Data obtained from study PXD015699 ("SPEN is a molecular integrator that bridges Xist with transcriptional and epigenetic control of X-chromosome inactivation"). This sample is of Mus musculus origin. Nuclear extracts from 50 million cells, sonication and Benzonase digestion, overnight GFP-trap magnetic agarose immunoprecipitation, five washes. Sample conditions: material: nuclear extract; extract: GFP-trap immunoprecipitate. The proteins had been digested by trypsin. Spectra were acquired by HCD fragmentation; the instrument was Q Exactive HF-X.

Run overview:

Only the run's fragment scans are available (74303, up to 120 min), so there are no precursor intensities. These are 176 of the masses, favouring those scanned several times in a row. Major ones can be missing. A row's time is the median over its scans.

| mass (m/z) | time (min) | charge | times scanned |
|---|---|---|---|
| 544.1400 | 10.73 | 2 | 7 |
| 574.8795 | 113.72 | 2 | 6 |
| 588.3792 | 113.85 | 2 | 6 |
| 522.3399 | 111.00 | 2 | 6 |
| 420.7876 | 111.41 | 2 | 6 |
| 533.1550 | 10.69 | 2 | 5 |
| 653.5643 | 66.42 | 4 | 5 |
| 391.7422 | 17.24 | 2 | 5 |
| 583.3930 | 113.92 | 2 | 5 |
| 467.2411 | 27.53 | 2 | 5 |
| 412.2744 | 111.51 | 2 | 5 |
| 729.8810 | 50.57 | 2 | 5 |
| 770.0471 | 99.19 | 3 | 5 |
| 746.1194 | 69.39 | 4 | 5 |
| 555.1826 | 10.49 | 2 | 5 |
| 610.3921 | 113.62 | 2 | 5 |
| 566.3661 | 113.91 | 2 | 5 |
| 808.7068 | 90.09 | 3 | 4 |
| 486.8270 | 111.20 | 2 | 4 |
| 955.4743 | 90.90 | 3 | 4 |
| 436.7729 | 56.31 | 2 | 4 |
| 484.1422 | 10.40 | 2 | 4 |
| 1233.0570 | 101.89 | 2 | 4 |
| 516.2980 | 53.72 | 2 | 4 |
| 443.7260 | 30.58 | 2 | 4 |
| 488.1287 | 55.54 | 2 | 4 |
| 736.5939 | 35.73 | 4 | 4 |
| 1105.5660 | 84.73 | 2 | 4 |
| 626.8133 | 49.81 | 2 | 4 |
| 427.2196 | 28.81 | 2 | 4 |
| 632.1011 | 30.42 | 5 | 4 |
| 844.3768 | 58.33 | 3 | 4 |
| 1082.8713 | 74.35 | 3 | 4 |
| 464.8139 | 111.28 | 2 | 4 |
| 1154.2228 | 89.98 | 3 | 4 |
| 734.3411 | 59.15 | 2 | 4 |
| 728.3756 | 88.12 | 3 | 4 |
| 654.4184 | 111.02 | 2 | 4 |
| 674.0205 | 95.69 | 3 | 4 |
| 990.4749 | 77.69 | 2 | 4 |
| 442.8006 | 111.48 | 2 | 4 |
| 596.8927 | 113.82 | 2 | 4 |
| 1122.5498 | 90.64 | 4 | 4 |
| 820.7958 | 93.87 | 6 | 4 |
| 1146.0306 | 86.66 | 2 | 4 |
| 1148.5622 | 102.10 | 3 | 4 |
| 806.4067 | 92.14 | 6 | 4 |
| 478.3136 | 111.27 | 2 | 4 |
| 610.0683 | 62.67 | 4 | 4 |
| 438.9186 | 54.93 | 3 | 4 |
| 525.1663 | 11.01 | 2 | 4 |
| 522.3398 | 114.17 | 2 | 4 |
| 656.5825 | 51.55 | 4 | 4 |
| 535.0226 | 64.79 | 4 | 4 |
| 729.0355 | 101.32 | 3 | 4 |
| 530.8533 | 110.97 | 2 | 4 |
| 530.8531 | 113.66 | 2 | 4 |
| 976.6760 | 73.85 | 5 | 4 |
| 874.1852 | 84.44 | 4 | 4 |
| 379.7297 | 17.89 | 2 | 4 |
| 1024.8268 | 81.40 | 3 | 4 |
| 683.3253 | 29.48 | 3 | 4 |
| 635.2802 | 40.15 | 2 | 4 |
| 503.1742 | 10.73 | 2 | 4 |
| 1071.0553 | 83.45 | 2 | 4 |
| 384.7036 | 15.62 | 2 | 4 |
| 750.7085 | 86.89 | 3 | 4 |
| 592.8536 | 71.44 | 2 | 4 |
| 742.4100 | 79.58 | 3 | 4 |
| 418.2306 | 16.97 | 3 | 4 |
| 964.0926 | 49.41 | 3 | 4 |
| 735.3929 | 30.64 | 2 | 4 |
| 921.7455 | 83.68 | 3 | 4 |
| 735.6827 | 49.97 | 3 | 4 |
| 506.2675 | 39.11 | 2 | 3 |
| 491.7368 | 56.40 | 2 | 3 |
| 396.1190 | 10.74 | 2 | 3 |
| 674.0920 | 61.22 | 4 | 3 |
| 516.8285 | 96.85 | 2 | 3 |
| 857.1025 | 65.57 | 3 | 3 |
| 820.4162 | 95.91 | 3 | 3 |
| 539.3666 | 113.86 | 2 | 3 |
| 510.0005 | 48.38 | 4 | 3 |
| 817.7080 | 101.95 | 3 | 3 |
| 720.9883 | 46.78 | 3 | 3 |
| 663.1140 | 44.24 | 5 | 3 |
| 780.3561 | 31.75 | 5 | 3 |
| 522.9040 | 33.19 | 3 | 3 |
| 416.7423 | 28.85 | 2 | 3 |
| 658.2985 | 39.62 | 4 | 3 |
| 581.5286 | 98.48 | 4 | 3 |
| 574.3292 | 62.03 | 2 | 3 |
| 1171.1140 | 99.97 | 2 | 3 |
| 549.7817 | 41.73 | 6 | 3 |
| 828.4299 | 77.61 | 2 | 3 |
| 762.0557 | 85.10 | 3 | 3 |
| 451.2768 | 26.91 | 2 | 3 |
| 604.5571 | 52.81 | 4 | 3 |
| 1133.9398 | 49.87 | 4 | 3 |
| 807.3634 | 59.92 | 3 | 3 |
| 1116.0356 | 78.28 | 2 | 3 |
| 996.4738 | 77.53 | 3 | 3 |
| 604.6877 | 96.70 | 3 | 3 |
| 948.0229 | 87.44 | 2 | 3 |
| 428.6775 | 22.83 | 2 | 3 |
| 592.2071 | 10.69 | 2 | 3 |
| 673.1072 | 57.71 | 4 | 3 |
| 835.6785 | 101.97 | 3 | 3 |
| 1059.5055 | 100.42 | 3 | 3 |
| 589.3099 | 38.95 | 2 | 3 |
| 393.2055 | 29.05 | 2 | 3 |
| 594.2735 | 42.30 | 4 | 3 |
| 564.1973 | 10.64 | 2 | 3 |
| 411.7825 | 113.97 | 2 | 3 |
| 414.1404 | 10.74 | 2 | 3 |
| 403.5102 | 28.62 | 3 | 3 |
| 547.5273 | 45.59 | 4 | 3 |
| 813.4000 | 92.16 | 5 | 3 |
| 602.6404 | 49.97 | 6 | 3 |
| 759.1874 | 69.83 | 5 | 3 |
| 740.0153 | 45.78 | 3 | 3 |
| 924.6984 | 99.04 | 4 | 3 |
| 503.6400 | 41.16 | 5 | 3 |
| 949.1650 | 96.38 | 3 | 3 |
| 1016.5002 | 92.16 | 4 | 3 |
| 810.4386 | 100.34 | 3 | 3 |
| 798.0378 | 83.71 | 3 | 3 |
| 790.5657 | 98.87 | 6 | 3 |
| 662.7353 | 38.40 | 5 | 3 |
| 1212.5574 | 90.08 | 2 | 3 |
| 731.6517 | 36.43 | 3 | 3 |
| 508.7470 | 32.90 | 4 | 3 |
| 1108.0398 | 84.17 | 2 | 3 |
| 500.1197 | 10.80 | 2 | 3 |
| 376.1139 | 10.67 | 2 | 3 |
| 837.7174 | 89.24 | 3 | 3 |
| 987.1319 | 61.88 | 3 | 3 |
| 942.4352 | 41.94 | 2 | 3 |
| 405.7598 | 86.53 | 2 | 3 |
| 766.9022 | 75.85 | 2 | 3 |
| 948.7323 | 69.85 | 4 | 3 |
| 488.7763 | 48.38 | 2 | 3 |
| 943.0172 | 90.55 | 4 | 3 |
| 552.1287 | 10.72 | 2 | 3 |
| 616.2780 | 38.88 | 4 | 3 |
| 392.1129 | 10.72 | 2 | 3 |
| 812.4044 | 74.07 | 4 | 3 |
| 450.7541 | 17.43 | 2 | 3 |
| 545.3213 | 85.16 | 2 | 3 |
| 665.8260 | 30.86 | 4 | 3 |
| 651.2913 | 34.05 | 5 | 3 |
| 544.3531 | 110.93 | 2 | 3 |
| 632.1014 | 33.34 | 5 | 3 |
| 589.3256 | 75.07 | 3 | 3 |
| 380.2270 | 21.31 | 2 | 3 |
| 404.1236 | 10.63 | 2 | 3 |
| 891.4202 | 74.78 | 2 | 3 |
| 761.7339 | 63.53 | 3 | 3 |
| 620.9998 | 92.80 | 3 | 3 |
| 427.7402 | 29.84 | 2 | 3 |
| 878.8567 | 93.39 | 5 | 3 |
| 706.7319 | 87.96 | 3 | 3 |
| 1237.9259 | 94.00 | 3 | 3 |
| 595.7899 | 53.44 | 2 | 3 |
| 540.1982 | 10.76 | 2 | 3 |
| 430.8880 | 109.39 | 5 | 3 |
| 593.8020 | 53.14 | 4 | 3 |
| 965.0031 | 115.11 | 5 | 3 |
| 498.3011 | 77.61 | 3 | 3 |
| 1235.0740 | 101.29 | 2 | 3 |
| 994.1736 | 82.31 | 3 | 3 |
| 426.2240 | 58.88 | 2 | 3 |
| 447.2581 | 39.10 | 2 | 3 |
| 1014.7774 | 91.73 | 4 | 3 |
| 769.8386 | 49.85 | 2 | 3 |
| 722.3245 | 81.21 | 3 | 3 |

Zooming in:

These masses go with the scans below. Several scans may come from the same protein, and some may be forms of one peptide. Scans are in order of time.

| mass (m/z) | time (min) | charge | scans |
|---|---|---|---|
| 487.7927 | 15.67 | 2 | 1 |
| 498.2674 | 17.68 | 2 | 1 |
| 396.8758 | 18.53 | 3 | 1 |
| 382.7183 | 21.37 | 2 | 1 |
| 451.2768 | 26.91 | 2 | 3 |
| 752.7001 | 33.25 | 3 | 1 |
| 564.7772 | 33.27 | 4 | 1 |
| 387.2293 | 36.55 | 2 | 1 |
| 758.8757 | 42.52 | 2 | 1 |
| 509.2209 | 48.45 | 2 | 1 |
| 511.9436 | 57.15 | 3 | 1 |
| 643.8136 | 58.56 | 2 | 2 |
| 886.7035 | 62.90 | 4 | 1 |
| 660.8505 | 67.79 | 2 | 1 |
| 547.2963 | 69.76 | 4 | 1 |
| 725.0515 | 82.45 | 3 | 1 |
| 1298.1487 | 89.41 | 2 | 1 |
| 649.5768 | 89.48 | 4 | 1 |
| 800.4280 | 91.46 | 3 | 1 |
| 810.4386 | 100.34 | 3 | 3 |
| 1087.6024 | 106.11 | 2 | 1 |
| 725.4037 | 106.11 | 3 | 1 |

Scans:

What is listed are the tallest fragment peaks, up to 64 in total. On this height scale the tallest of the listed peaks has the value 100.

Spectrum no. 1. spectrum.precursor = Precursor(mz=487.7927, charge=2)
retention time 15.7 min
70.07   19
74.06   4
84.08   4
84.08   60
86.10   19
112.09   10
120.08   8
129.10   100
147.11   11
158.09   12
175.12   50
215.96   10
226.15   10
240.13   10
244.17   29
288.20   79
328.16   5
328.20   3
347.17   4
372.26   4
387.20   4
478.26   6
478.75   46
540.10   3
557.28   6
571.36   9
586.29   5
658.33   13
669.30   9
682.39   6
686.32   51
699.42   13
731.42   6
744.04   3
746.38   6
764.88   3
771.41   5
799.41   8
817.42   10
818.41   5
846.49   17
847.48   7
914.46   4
Peak annotations: 147.11 is y1, 244.17 is y2, 372.26 is y3, 571.36 is y5, 699.42 is y6, 846.49 is y7, 731.42 is b6, 129.10 is y1-H2O, 226.15 is y2-H2O, 682.39 is y6-NH3, 387.20 is b3-NH3, 586.29 is b5-NH3, 70.07 is imm. P, 84.08 is imm. K-NH3, 120.08 is imm. F
Interpretation: KFQAQKPK (99%)

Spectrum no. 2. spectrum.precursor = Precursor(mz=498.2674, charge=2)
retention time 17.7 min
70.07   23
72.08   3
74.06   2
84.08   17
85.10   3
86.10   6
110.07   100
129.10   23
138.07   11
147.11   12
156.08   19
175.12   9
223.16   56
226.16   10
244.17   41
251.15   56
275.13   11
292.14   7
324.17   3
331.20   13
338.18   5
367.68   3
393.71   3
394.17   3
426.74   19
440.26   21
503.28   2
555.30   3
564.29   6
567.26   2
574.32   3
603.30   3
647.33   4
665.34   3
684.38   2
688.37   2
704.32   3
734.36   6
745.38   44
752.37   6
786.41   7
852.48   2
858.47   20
Peak annotations: 147.11 is y1, 244.17 is y2, 331.20 is y3, 503.28 is y5, 574.32 is y6, 688.37 is y7, 745.38 is y8, 858.47 is y9, 251.15 is b2, 564.29 is b6, 665.34 is b7, 752.37 is b8, 129.10 is y1-H2O, 226.16 is y2-H2O, 647.33 is b7-H2O, 324.17 is b7-H2O++, 734.36 is b8-H2O, 367.68 is b8-H2O++, 223.16 is a2, 70.07 is imm. P, 74.06 is imm. T, 84.08 is imm. K-NH3, 86.10 is imm. L/I, 110.07 is imm. H
Interpretation: HLGNAATSPK (99%)

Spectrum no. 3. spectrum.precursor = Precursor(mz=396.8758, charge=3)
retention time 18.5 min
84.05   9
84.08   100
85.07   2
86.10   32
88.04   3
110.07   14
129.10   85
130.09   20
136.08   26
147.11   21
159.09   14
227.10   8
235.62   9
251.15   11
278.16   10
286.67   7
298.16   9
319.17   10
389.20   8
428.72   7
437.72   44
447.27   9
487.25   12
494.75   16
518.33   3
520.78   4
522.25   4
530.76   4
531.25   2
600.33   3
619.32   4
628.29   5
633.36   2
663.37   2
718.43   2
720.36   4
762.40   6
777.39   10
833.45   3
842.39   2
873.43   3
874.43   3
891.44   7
Peak annotations: 319.17 is y3, 447.27 is y4, 619.32 is y6, 720.36 is y7, 777.39 is y8, 389.20 is y8++, 874.43 is y9, 437.72 is y9++, 530.76 is y10++, 428.72 is y9-H2O++, 522.25 is y10-NH3++, 298.16 is b2-NH3, 84.08 is imm. K-NH3, 88.04 is imm. D, 159.09 is imm. W
Interpretation: KWPGTGDKGSR (99%)

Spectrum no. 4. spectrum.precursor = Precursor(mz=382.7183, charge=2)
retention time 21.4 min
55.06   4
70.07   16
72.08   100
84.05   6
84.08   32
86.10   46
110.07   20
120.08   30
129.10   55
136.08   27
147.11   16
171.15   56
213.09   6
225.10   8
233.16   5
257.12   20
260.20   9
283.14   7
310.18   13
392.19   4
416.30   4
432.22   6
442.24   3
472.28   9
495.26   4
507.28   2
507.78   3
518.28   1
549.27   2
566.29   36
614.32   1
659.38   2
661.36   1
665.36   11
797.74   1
Peak annotations: 147.11 is y1, 310.18 is y2, 495.26 is y4, 566.29 is y5, 665.36 is y6, 129.10 is y1-H2O, 171.15 is a2, 257.12 is ANA internal, 72.08 is imm. V, 84.08 is imm. K-NH3, 136.08 is imm. Y
Interpretation: VVANAYK (99%)

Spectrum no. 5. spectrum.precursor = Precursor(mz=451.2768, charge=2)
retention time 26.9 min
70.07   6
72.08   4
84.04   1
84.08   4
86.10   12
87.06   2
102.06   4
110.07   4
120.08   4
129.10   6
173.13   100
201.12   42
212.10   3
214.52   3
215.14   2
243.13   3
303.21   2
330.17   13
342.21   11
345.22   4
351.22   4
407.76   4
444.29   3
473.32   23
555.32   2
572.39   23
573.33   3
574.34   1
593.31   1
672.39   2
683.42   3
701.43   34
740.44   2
Peak annotations: 303.21 is y2, 473.32 is y4, 572.39 is y5, 701.43 is y6, 351.22 is y6++, 407.76 is y7++, 201.12 is b2, 330.17 is b3, 129.10 is y1-H2O, 683.42 is y6-H2O, 342.21 is y6-H2O++, 173.13 is a2, 215.14 is LE-CO internal, 243.13 is LE internal, 72.08 is imm. V, 84.04 is imm. E-H2O, 84.08 is imm. K-NH3, 86.10 is imm. L/I, 102.06 is imm. E
Interpretation: SLEVGIRK (99%)

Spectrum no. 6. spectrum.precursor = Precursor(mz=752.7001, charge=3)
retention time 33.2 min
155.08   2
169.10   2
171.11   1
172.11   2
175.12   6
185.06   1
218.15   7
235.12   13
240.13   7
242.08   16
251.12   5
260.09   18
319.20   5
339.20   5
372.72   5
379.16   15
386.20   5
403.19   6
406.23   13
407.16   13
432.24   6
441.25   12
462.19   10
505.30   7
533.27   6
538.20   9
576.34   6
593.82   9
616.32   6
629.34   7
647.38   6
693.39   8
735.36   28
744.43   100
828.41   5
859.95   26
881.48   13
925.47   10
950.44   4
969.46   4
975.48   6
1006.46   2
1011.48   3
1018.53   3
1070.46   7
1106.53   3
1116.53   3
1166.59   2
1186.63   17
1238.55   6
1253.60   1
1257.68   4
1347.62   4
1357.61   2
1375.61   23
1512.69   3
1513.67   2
Peak annotations: 218.15 is y2, 319.20 is y3, 406.23 is y4, 505.30 is y5, 576.34 is y6, 647.38 is y7, 744.43 is y8, 372.72 is y8++, 881.48 is y9, 441.25 is y9++, 1186.63 is y12, 593.82 is y12++, 1257.68 is y13, 629.34 is y13++, 693.39 is y14++, 859.95 is y17++, 925.47 is y18++, 260.09 is b3, 407.16 is b4, 538.20 is b5, 1070.46 is b10, 1238.55 is b12, 1375.61 is b13, 432.24 is y9-H2O++, 242.08 is b3-H2O, 1357.61 is b13-H2O, 379.16 is a4, 1347.62 is a13, 169.10 is AP internal, 171.11 is AV internal, 235.12 is HP internal, 240.13 is APA internal, 339.20 is PAAV internal, 386.20 is GEKA internal
Interpretation: GSDFMFGEKAPAHHPAAVSTAK (99%)

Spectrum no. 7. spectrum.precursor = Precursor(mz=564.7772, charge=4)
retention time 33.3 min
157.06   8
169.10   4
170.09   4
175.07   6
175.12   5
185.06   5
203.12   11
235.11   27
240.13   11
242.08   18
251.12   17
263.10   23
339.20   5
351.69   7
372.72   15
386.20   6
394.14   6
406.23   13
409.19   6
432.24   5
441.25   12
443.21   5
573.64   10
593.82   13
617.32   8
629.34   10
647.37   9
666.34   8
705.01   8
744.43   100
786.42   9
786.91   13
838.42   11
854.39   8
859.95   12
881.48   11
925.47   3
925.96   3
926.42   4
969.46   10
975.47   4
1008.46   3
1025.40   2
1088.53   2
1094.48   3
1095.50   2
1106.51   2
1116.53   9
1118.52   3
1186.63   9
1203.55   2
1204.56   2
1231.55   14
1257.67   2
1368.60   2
The same neutral mass as scan 6, at another charge and at about the same time. Shared peaks include that scan's y9, y9++, y12, y12++, y13, y13++, y17++ and y18++.
Peak annotations: 406.23 is y4, 647.37 is y7, 744.43 is y8, 372.72 is y8++, 881.48 is y9, 441.25 is y9++, 1186.63 is y12, 593.82 is y12++, 1257.67 is y13, 629.34 is y13++, 786.42 is y16++, 859.95 is y17++, 573.64 is y17+++, 925.47 is y18++, 617.32 is y18+++, 666.34 is y19+++, 432.24 is y9-H2O++, 242.08 is b3-H2O, 169.10 is AP internal, 235.11 is DF-CO internal, 240.13 is APA internal, 263.10 is DF internal, 339.20 is PAAV internal, 386.20 is GEKA internal, 394.14 is DFM internal, 443.21 is PAHH internal
Interpretation: GSDFMFGEKAPAHHPAAVSTAK (99%)

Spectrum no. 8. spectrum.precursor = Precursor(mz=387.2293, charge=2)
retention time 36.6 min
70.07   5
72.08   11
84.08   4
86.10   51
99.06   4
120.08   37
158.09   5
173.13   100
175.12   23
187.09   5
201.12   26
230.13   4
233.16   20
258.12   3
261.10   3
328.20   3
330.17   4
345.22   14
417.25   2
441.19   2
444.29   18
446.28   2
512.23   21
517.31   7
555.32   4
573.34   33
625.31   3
Compared with scan 5, the neutral mass is about 128.09 Da lighter. Recurring here: scan 5's b2 and b3. Moved by the same mass: that scan's y2 to 175.12 (y1 here), y4 to 345.22 (y3 here), y5 to 444.29 (y4 here), y6 to 573.34 (y5 here).
Peak annotations: 175.12 is y1, 345.22 is y3, 444.29 is y4, 573.34 is y5, 201.12 is b2, 330.17 is b3, 158.09 is y1-NH3, 328.20 is y3-NH3, 555.32 is y5-H2O, 173.13 is a2, 72.08 is imm. V, 86.10 is imm. L/I
Interpretation: SLEVGIR (95%)

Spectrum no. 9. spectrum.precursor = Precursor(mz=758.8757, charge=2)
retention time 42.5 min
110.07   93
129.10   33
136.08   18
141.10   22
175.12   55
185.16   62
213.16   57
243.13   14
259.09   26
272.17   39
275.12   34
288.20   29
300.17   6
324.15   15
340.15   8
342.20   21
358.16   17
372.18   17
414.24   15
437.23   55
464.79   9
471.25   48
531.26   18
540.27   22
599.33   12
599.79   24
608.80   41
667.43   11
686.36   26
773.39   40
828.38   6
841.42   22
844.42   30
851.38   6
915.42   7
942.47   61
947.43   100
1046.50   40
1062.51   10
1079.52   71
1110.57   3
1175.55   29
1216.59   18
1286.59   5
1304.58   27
Peak annotations: 175.12 is y1, 414.24 is y4, 599.33 is y6, 686.36 is y7, 773.39 is y8, 844.42 is y9, 947.43 is y10, 1175.55 is y12, 1304.58 is y13, 213.16 is b2, 342.20 is b3, 1286.59 is y13-H2O, 185.16 is a2, 243.13 is LE internal, 259.09 is EE internal, 340.15 is EEV-H2O internal, 358.16 is EEV internal, 372.18 is LEE internal
Interpretation: VLEEVCASSQGPAAR (99%)

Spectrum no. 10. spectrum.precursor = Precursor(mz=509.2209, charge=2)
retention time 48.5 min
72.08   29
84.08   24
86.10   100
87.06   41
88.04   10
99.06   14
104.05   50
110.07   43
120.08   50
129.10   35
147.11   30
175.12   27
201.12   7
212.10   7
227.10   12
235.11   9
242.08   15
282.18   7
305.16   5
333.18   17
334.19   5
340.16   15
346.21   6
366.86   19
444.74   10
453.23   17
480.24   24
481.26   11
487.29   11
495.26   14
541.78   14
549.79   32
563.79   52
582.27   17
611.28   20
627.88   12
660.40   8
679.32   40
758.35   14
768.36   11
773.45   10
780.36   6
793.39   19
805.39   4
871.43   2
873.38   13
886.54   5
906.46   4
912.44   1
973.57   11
Peak annotations: 147.11 is y1, 333.18 is y3, 480.24 is y4, 611.28 is y5, 758.35 is y6, 873.38 is y7, 129.10 is y1-H2O, 242.08 is b3-H2O, 84.08 is imm. K-NH3, 88.04 is imm. D, 104.05 is imm. M, 120.08 is imm. F
Interpretation: GSDFMFGEK (99%)
Another precursor seems to contribute: ARFDRLETHMTPEMFR (4+, m/z 510.00): 175.12 is y1, 453.23 is y3, 582.27 is y4, 679.32 is y5, 780.36 is y6

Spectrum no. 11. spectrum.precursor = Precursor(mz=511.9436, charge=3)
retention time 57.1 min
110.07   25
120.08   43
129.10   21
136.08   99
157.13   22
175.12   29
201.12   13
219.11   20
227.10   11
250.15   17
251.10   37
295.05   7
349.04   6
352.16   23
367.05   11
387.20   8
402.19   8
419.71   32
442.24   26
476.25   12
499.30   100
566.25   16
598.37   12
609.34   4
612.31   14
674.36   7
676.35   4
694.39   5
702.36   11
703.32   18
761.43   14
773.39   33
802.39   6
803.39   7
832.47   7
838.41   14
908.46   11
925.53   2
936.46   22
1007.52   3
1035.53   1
Peak annotations: 175.12 is y1, 499.30 is y4, 250.15 is y4++, 598.37 is y5, 761.43 is y6, 832.47 is y7, 442.24 is b4, 702.36 is b6, 773.39 is b7, 387.20 is b7++, 936.46 is b8, 1035.53 is b9, 674.36 is a6, 908.46 is a8, 1007.52 is a9, 136.08 is imm. Y
Interpretation: GRLDPYAYVPLNR (99%)

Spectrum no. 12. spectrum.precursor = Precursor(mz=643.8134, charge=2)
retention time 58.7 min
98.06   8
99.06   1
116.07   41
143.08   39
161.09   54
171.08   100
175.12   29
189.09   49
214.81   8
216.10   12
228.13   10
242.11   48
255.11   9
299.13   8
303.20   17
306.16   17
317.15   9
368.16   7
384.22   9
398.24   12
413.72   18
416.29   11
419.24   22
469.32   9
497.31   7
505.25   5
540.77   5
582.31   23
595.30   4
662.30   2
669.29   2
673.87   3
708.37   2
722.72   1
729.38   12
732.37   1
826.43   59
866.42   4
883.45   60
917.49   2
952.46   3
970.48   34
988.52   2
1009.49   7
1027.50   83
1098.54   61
Peak annotations: 175.12 is y1, 306.16 is y2, 419.24 is y3, 582.31 is y4, 729.38 is y5, 826.43 is y6, 413.72 is y6++, 883.45 is y7, 970.48 is y8, 1027.50 is y9, 1098.54 is y10, 189.09 is b2, 317.15 is b4, 866.42 is y7-NH3, 952.46 is y8-H2O, 1009.49 is y9-H2O, 505.25 is y9-H2O++, 540.77 is y10-H2O++, 171.08 is b2-H2O, 242.11 is b3-H2O, 299.13 is b4-H2O, 161.09 is a2, 216.10 is AGS internal
Interpretation: STAGSGPFYLMR (99%)

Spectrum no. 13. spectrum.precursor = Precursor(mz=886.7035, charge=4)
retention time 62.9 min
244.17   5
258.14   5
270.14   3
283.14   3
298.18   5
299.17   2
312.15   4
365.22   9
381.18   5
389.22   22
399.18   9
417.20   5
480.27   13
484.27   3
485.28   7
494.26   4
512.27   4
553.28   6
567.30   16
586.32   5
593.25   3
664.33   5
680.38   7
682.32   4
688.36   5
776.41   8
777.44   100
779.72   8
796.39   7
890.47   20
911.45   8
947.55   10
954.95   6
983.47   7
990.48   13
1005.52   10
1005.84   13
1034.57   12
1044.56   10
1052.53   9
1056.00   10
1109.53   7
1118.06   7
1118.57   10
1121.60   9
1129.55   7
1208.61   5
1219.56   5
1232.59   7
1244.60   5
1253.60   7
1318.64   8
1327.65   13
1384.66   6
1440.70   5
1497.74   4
Peak annotations: 480.27 is y4, 567.30 is y5, 680.38 is y6, 777.44 is y7, 389.22 is y7++, 947.55 is y9, 1034.57 is y10, 1121.60 is y11, 494.26 is y15+++, 1052.53 is y24++, 1005.52 is y32+++, 417.20 is b4, 1327.65 is b12, 664.33 is b12++, 1497.74 is b14, 1118.06 is b24++, 312.15 is b3-H2O, 399.18 is b4-H2O, 512.27 is b5-H2O, 1109.53 is b24-NH3++, 1318.64 is b29-H2O++, 258.14 is SGL internal, 298.18 is SLP internal, 1118.57 is b24++ iso1
Interpretation: ESLSLPSHPLEHLGPALGGGGGGNTSSSGLPLSPAHR (90%)

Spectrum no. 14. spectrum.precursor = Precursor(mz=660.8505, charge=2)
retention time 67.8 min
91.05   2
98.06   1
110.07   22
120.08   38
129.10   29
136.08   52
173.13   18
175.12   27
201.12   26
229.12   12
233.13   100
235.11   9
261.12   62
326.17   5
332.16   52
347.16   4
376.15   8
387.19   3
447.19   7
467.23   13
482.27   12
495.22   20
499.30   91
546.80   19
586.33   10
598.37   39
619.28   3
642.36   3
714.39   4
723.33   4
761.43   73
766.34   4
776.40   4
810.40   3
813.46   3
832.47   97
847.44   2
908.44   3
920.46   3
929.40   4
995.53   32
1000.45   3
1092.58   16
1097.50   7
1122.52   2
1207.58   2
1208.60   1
Against scan 11, this peptide measures about 213.12 Da lighter. The peaks in common include that scan's y1, y4, y5, y6 and y7. Shifted by that mass: scan 11's b4 to 229.12 (b2 here), b8 to 723.33 (b6 here).
Peak annotations: 175.12 is y1, 499.30 is y4, 598.37 is y5, 761.43 is y6, 832.47 is y7, 995.53 is y8, 1092.58 is y9, 546.80 is y9++, 229.12 is b2, 326.17 is b3, 723.33 is b6, 482.27 is y4-NH3, 201.12 is a2, 233.13 is PY-CO internal, 235.11 is YA internal, 261.12 is PY internal, 332.16 is PYA internal, 376.15 is DPY internal, 447.19 is DPYA internal, 495.22 is PYAY internal, 136.08 is imm. Y
Interpretation: LDPYAYVPLNR (99%)

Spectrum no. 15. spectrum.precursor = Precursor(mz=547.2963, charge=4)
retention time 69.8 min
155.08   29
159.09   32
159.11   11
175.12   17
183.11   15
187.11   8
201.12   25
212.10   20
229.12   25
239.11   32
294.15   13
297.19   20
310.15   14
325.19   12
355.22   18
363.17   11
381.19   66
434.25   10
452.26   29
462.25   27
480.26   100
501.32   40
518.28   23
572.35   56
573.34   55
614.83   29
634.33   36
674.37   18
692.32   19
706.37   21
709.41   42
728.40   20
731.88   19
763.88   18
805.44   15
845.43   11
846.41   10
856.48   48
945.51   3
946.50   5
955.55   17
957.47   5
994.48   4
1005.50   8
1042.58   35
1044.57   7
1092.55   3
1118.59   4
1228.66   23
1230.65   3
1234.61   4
Peak annotations: 175.12 is y1, 501.32 is y5, 572.35 is y6, 709.41 is y7, 856.48 is y8, 955.55 is y9, 1042.58 is y10, 1228.66 is y11, 614.83 is y11++, 728.40 is y14++, 518.28 is y15+++, 805.44 is y16++, 239.11 is b2, 310.15 is b3, 381.19 is b4, 480.26 is b5, 634.33 is b7, 845.43 is b10, 363.17 is b4-H2O, 462.25 is b5-H2O, 452.26 is a5, 155.08 is PG internal, 159.11 is SV-CO internal, 187.11 is SV internal, 212.10 is GPG internal, 325.19 is AVPG internal, 159.09 is imm. W
Interpretation: HTAAVPGPGGIWSVFHAGVIGR (99%)

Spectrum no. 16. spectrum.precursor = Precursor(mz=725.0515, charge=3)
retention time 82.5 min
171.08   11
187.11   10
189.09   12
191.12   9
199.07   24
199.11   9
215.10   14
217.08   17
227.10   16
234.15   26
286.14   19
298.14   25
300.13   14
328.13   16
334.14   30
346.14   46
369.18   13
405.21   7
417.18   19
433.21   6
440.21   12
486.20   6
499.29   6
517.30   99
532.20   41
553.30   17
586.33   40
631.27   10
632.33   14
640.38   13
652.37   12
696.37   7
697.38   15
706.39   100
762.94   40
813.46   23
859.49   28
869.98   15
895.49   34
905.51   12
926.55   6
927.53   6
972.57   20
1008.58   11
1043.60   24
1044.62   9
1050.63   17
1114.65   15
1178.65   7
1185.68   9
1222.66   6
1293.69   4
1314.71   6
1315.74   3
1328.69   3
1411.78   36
Peak annotations: 234.15 is y2, 517.30 is y5, 632.33 is y6, 859.49 is y8, 972.57 is y9, 1043.60 is y10, 1114.65 is y11, 1185.68 is y12, 1314.71 is y13, 1411.78 is y14, 706.39 is y14++, 762.94 is y15++, 869.98 is y17++, 905.51 is y18++, 217.08 is b2, 499.29 is y5-H2O, 697.38 is y14-H2O++, 199.07 is b2-H2O, 346.14 is b3-H2O, 417.18 is b4-H2O, 532.20 is b5-H2O, 631.27 is b6-H2O, 189.09 is a2, 187.11 is SV internal, 199.11 is PE-CO internal, 215.10 is DV internal, 227.10 is PE internal, 286.14 is ADV internal, 298.14 is PEA internal, 334.14 is FAD internal, 369.18 is PEAA internal, 433.21 is FADV internal, 440.21 is PEAAA internal, 553.30 is PEAAAL internal
Interpretation: ESFADVLPEAAALVKDPSVSK (99%)

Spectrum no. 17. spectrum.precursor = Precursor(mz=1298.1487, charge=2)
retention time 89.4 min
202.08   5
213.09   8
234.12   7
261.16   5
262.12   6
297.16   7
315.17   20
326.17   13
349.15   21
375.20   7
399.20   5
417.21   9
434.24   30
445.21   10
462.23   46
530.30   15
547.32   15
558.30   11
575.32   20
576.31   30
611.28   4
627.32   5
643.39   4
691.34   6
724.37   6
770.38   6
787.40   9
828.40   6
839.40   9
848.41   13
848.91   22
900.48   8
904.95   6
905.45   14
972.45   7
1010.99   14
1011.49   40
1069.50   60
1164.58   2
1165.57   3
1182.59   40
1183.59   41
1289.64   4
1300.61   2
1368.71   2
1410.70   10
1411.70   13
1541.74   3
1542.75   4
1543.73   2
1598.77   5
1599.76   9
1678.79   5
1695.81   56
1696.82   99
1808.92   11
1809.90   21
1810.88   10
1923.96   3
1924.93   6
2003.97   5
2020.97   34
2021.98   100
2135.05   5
Peak annotations: 576.31 is y5, 691.34 is y6, 828.40 is y7, 972.45 is y9, 1069.50 is y10, 1182.59 is y11, 1410.70 is y13, 1541.74 is y14, 1598.77 is y15, 1695.81 is y16, 848.41 is y16++, 904.95 is y17++, 2020.97 is y19, 1010.99 is y19++, 315.17 is b3, 462.23 is b4, 575.32 is b5, 787.40 is b7, 900.48 is b8, 1164.58 is y11-H2O, 1678.79 is y16-NH3, 297.16 is b3-H2O, 445.21 is b4-NH3, 558.30 is b5-NH3, 770.38 is b7-NH3, 434.24 is a4, 547.32 is a5, 1289.64 is precursor-NH3++, 202.08 is SN internal, 213.09 is PD internal, 234.12 is NF-CO internal, 261.16 is FL internal, 262.12 is NF internal, 326.17 is LPD internal, 349.15 is SNF internal, 399.20 is LPGM internal, 611.28 is PDLPGM internal, 627.32 is PGMIDL internal, 848.91 is y16++ iso1, 1165.57 is y11-H2O iso1, 1183.59 is y11 iso1, 1411.70 is y13 iso1, 1542.75 is y14 iso1, 1696.82 is y16 iso1
Interpretation: LSNFLPDLPGMIDLPGSHDNSSLR (99%)

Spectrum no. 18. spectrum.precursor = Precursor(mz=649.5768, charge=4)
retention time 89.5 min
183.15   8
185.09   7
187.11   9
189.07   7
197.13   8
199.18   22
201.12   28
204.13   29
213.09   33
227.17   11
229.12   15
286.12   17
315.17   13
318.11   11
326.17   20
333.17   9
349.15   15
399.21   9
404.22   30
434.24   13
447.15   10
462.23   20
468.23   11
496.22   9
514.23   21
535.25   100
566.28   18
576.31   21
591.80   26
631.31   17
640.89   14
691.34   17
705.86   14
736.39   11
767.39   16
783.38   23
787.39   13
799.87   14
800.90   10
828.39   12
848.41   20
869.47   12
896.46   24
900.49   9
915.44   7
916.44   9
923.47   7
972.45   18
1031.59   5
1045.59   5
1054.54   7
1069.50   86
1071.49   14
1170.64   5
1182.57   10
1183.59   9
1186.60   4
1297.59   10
Same neutral mass as scan 17, in a different charge state and at about the same time. The peaks in common include scan 17's b8, y5, y6, y7, y9, y10, y11 and y16++.
Peak annotations: 576.31 is y5, 691.34 is y6, 828.39 is y7, 915.44 is y8, 972.45 is y9, 1069.50 is y10, 535.25 is y10++, 1182.57 is y11, 591.80 is y11++, 1297.59 is y12, 705.86 is y13++, 799.87 is y15++, 848.41 is y16++, 201.12 is b2, 315.17 is b3, 462.23 is b4, 787.39 is b7, 900.49 is b8, 1054.54 is b10, 434.24 is a4, 185.09 is PD-CO internal, 189.07 is GM internal, 213.09 is PD internal, 229.12 is DL internal, 326.17 is LPD internal, 349.15 is SNF internal, 399.21 is LPGM internal, 514.23 is PGMID internal
Interpretation: LSNFLPDLPGMIDLPGSHDNSSLR (99%)

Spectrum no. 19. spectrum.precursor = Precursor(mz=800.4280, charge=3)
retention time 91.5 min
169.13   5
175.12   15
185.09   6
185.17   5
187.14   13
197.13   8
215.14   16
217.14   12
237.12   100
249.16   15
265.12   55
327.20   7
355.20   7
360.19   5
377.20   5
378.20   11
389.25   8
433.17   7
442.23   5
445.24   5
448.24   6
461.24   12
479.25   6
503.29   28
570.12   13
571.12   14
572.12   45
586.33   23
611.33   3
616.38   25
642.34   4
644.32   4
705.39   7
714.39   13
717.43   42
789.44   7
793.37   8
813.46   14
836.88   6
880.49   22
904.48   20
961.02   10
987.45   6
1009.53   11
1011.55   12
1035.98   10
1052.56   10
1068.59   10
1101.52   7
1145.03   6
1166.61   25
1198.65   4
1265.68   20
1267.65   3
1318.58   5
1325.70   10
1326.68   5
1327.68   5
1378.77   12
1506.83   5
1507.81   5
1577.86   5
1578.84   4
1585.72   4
Peak annotations: 377.20 is y3, 448.24 is y4, 705.39 is y6, 1052.56 is y9, 1166.61 is y10, 1265.68 is y11, 1378.77 is y12, 1506.83 is y13, 1577.86 is y14, 789.44 is y14++, 904.48 is y16++, 961.02 is y17++, 1011.55 is y18++, 265.12 is b2, 378.20 is b3, 479.25 is b4, 360.19 is b3-H2O, 461.24 is b4-H2O, 237.12 is a2, 187.14 is LT-CO internal, 197.13 is LT-H2O internal, 215.14 is LT internal, 327.20 is LVN internal, 442.23 is EAQL internal
Interpretation: TYLTITEAQLVNSFLEKATEK (99%)

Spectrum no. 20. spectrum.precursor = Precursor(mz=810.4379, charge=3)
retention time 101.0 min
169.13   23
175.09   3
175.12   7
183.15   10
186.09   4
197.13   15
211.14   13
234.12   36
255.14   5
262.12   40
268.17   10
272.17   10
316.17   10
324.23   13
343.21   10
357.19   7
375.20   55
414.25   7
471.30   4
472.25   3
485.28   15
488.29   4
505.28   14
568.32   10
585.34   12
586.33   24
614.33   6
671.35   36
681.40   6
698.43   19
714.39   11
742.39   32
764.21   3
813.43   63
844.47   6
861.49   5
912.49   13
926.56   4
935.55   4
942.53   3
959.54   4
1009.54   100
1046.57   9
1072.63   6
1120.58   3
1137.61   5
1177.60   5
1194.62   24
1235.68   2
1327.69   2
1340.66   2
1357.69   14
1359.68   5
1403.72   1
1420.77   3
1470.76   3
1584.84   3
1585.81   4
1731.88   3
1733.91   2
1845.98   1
Peak annotations: 175.12 is y1, 272.17 is y2, 343.21 is y3, 414.25 is y4, 485.28 is y5, 614.33 is y6, 671.35 is y7, 742.39 is y8, 813.43 is y9, 912.49 is y10, 1009.54 is y11, 505.28 is y11++, 1137.61 is y12, 1194.62 is y13, 1357.69 is y14, 1470.76 is y15, 1731.88 is y17, 262.12 is b2, 375.20 is b3, 472.25 is b4, 585.34 is b5, 698.43 is b6, 959.54 is b8, 1072.63 is b9, 1235.68 is b10, 1420.77 is b12, 255.14 is y2-NH3, 1120.58 is y12-NH3, 1177.60 is y13-NH3, 1340.66 is y14-NH3, 357.19 is b3-H2O, 568.32 is b5-NH3, 681.40 is b6-NH3, 1403.72 is b12-NH3, 234.12 is a2, 169.13 is PV-CO internal, 183.15 is LP-CO internal, 186.09 is GQ internal, 197.13 is PV internal, 211.14 is LP internal, 268.17 is PVA internal, 324.23 is LPI internal, 471.30 is FLPI internal, 488.29 is ILFN internal
Interpretation: NFLPILFNLYGQPVAAGEAAAPR (99%)

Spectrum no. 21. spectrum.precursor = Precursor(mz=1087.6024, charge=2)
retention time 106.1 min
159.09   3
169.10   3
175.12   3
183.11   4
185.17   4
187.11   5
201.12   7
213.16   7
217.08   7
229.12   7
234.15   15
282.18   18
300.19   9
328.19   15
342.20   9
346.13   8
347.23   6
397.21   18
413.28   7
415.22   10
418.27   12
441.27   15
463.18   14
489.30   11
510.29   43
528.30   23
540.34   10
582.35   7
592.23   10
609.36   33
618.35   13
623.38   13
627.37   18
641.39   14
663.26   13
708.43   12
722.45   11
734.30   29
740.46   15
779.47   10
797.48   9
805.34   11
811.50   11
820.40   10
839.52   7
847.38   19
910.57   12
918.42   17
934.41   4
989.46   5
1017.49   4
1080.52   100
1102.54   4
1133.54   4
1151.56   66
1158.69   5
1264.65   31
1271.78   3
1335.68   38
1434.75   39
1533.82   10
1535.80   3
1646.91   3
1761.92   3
Peak annotations: 234.15 is y2, 347.23 is y3, 418.27 is y4, 489.30 is y5, 618.35 is y6, 820.40 is y8, 1080.52 is y10, 1151.56 is y11, 1264.65 is y12, 1335.68 is y13, 1434.75 is y14, 1533.82 is y15, 1646.91 is y16, 1761.92 is y17, 201.12 is b2, 300.19 is b3, 413.28 is b4, 528.30 is b5, 641.39 is b6, 740.46 is b7, 839.52 is b8, 910.57 is b9, 1133.54 is y11-H2O, 183.11 is b2-H2O, 282.18 is b3-H2O, 510.29 is b5-H2O, 623.38 is b6-H2O, 722.45 is b7-H2O, 169.10 is AP internal, 185.17 is VL-CO internal, 187.11 is SV internal, 213.16 is VL internal, 229.12 is LD internal, 328.19 is VLD internal, 342.20 is LDL internal, 415.22 is SVLD internal, 441.27 is VLDL internal, 463.18 is PYSD internal, 592.23 is PYSDE internal, 663.26 is PYSDEA internal
Interpretation: LSVLDLVVALAPYSDEAAISK (99%)

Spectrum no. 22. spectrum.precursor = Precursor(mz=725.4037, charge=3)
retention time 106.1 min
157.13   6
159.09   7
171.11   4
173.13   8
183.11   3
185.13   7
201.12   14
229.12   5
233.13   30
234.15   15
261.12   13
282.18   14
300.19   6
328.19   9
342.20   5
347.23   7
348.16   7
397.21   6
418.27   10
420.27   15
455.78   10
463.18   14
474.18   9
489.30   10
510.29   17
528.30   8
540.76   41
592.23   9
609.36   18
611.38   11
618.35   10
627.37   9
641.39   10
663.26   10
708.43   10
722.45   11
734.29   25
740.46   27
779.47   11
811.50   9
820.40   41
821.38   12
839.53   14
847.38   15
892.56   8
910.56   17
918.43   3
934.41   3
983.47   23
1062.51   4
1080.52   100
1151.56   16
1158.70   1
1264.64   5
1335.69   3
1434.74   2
The same neutral mass as scan 21, in a different charge state and at about the same time. The peaks in common include scan 21's y5, y6, y8, y10, y11, y12, y13 and y14.
Peak annotations: 234.15 is y2, 347.23 is y3, 418.27 is y4, 489.30 is y5, 618.35 is y6, 820.40 is y8, 983.47 is y9, 1080.52 is y10, 540.76 is y10++, 1151.56 is y11, 1264.64 is y12, 1335.69 is y13, 1434.74 is y14, 201.12 is b2, 300.19 is b3, 528.30 is b5, 641.39 is b6, 740.46 is b7, 839.53 is b8, 910.56 is b9, 1062.51 is y10-H2O, 183.11 is b2-H2O, 282.18 is b3-H2O, 510.29 is b5-H2O, 722.45 is b7-H2O, 892.56 is b9-H2O, 173.13 is a2, 157.13 is AL-CO internal, 171.11 is VA internal, 185.13 is AL internal, 229.12 is LD internal, 233.13 is PY-CO internal, 261.12 is PY internal, 328.19 is VLD internal, 342.20 is LDL internal, 348.16 is PYS internal, 463.18 is PYSD internal, 592.23 is PYSDE internal, 663.26 is PYSDEA internal
Interpretation: LSVLDLVVALAPYSDEAAISK (99%)

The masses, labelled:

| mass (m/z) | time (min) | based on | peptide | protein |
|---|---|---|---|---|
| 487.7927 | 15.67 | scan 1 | KFQAQKPK | D8Ertd738e |
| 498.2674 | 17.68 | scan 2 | HLGNAATSPK | Zc3h8 |
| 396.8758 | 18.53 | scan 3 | KWPGTGDKGSR | Zc3h8 |
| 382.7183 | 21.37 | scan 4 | VVANAYK | Rprd2 |
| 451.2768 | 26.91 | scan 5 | SLEVGIRK | D8Ertd738e |
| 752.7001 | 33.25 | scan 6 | GSDFMFGEKAPAHHPAAVSTAK | Rrp12 |
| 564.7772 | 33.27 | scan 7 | GSDFMFGEKAPAHHPAAVSTAK | Rrp12 |
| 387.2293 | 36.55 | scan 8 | SLEVGIR | D8Ertd738e |
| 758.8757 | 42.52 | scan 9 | VLEEVCASSQGPAAR | Rrp12 |
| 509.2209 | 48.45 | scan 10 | GSDFMFGEK | Rrp12 |
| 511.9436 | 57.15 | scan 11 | GRLDPYAYVPLNR | Rrp12 |
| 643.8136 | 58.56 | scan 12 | STAGSGPFYLMR | Med19 |
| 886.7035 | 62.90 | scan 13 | ESLSLPSHPLEHLGPALGGGGGGNTSSSGLPLSPAHR | Rprd2 |
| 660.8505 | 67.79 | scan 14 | LDPYAYVPLNR | Rrp12 |
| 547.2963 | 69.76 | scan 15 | HTAAVPGPGGIWSVFHAGVIGR | Ints5 |
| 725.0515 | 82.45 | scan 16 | ESFADVLPEAAALVKDPSVSK | Rprd2 |
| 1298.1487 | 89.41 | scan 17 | LSNFLPDLPGMIDLPGSHDNSSLR | Med19 |
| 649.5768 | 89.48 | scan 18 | LSNFLPDLPGMIDLPGSHDNSSLR | Med19 |
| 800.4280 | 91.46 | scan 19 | TYLTITEAQLVNSFLEKATEK | Rrp12 |
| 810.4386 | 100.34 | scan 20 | NFLPILFNLYGQPVAAGEAAAPR | Rrp12 |
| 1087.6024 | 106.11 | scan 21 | LSVLDLVVALAPYSDEAAISK | Rrp12 |
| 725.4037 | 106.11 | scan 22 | LSVLDLVVALAPYSDEAAISK | Rrp12 |

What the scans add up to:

- Scans 1, 5 and 8: 3 peptides of Leydig cell tumor 10 kDa protein homolog (D8Ertd738e, Q8R1F0). These scans cover residues 7-14 and 49-56 of its 94 residues.
- Scans 2 and 3: 2 peptides of Zinc finger CCCH domain-containing protein 8 (Zc3h8, Q9JJ48). These scans cover residues 60-69 and 159-169 of its 305 residues.
- Scans 4, 13 and 16: 3 peptides of Regulation of nuclear pre-mRNA domain-containing protein 2 (Rprd2, Q6NXI6). These scans cover residues 98-118, 305-311 and 1376-1412 of its 1469 residues.
- Scans 6, 7, 9, 10, 11, 14, 19, 20, 21 and 22: 8 peptides of RRP12-like protein (Rrp12, Q6P5B0). These scans cover residues 266-287, 689-711, 720-740, 752-772, 795-809 and 1243-1255 of its 1295 residues.
- Scans 12, 17 and 18: 2 peptides of Mediator of RNA polymerase II transcription subunit 19 (Med19, Q8C1S0). These scans cover residues 58-69 and 105-128 of its 244 residues.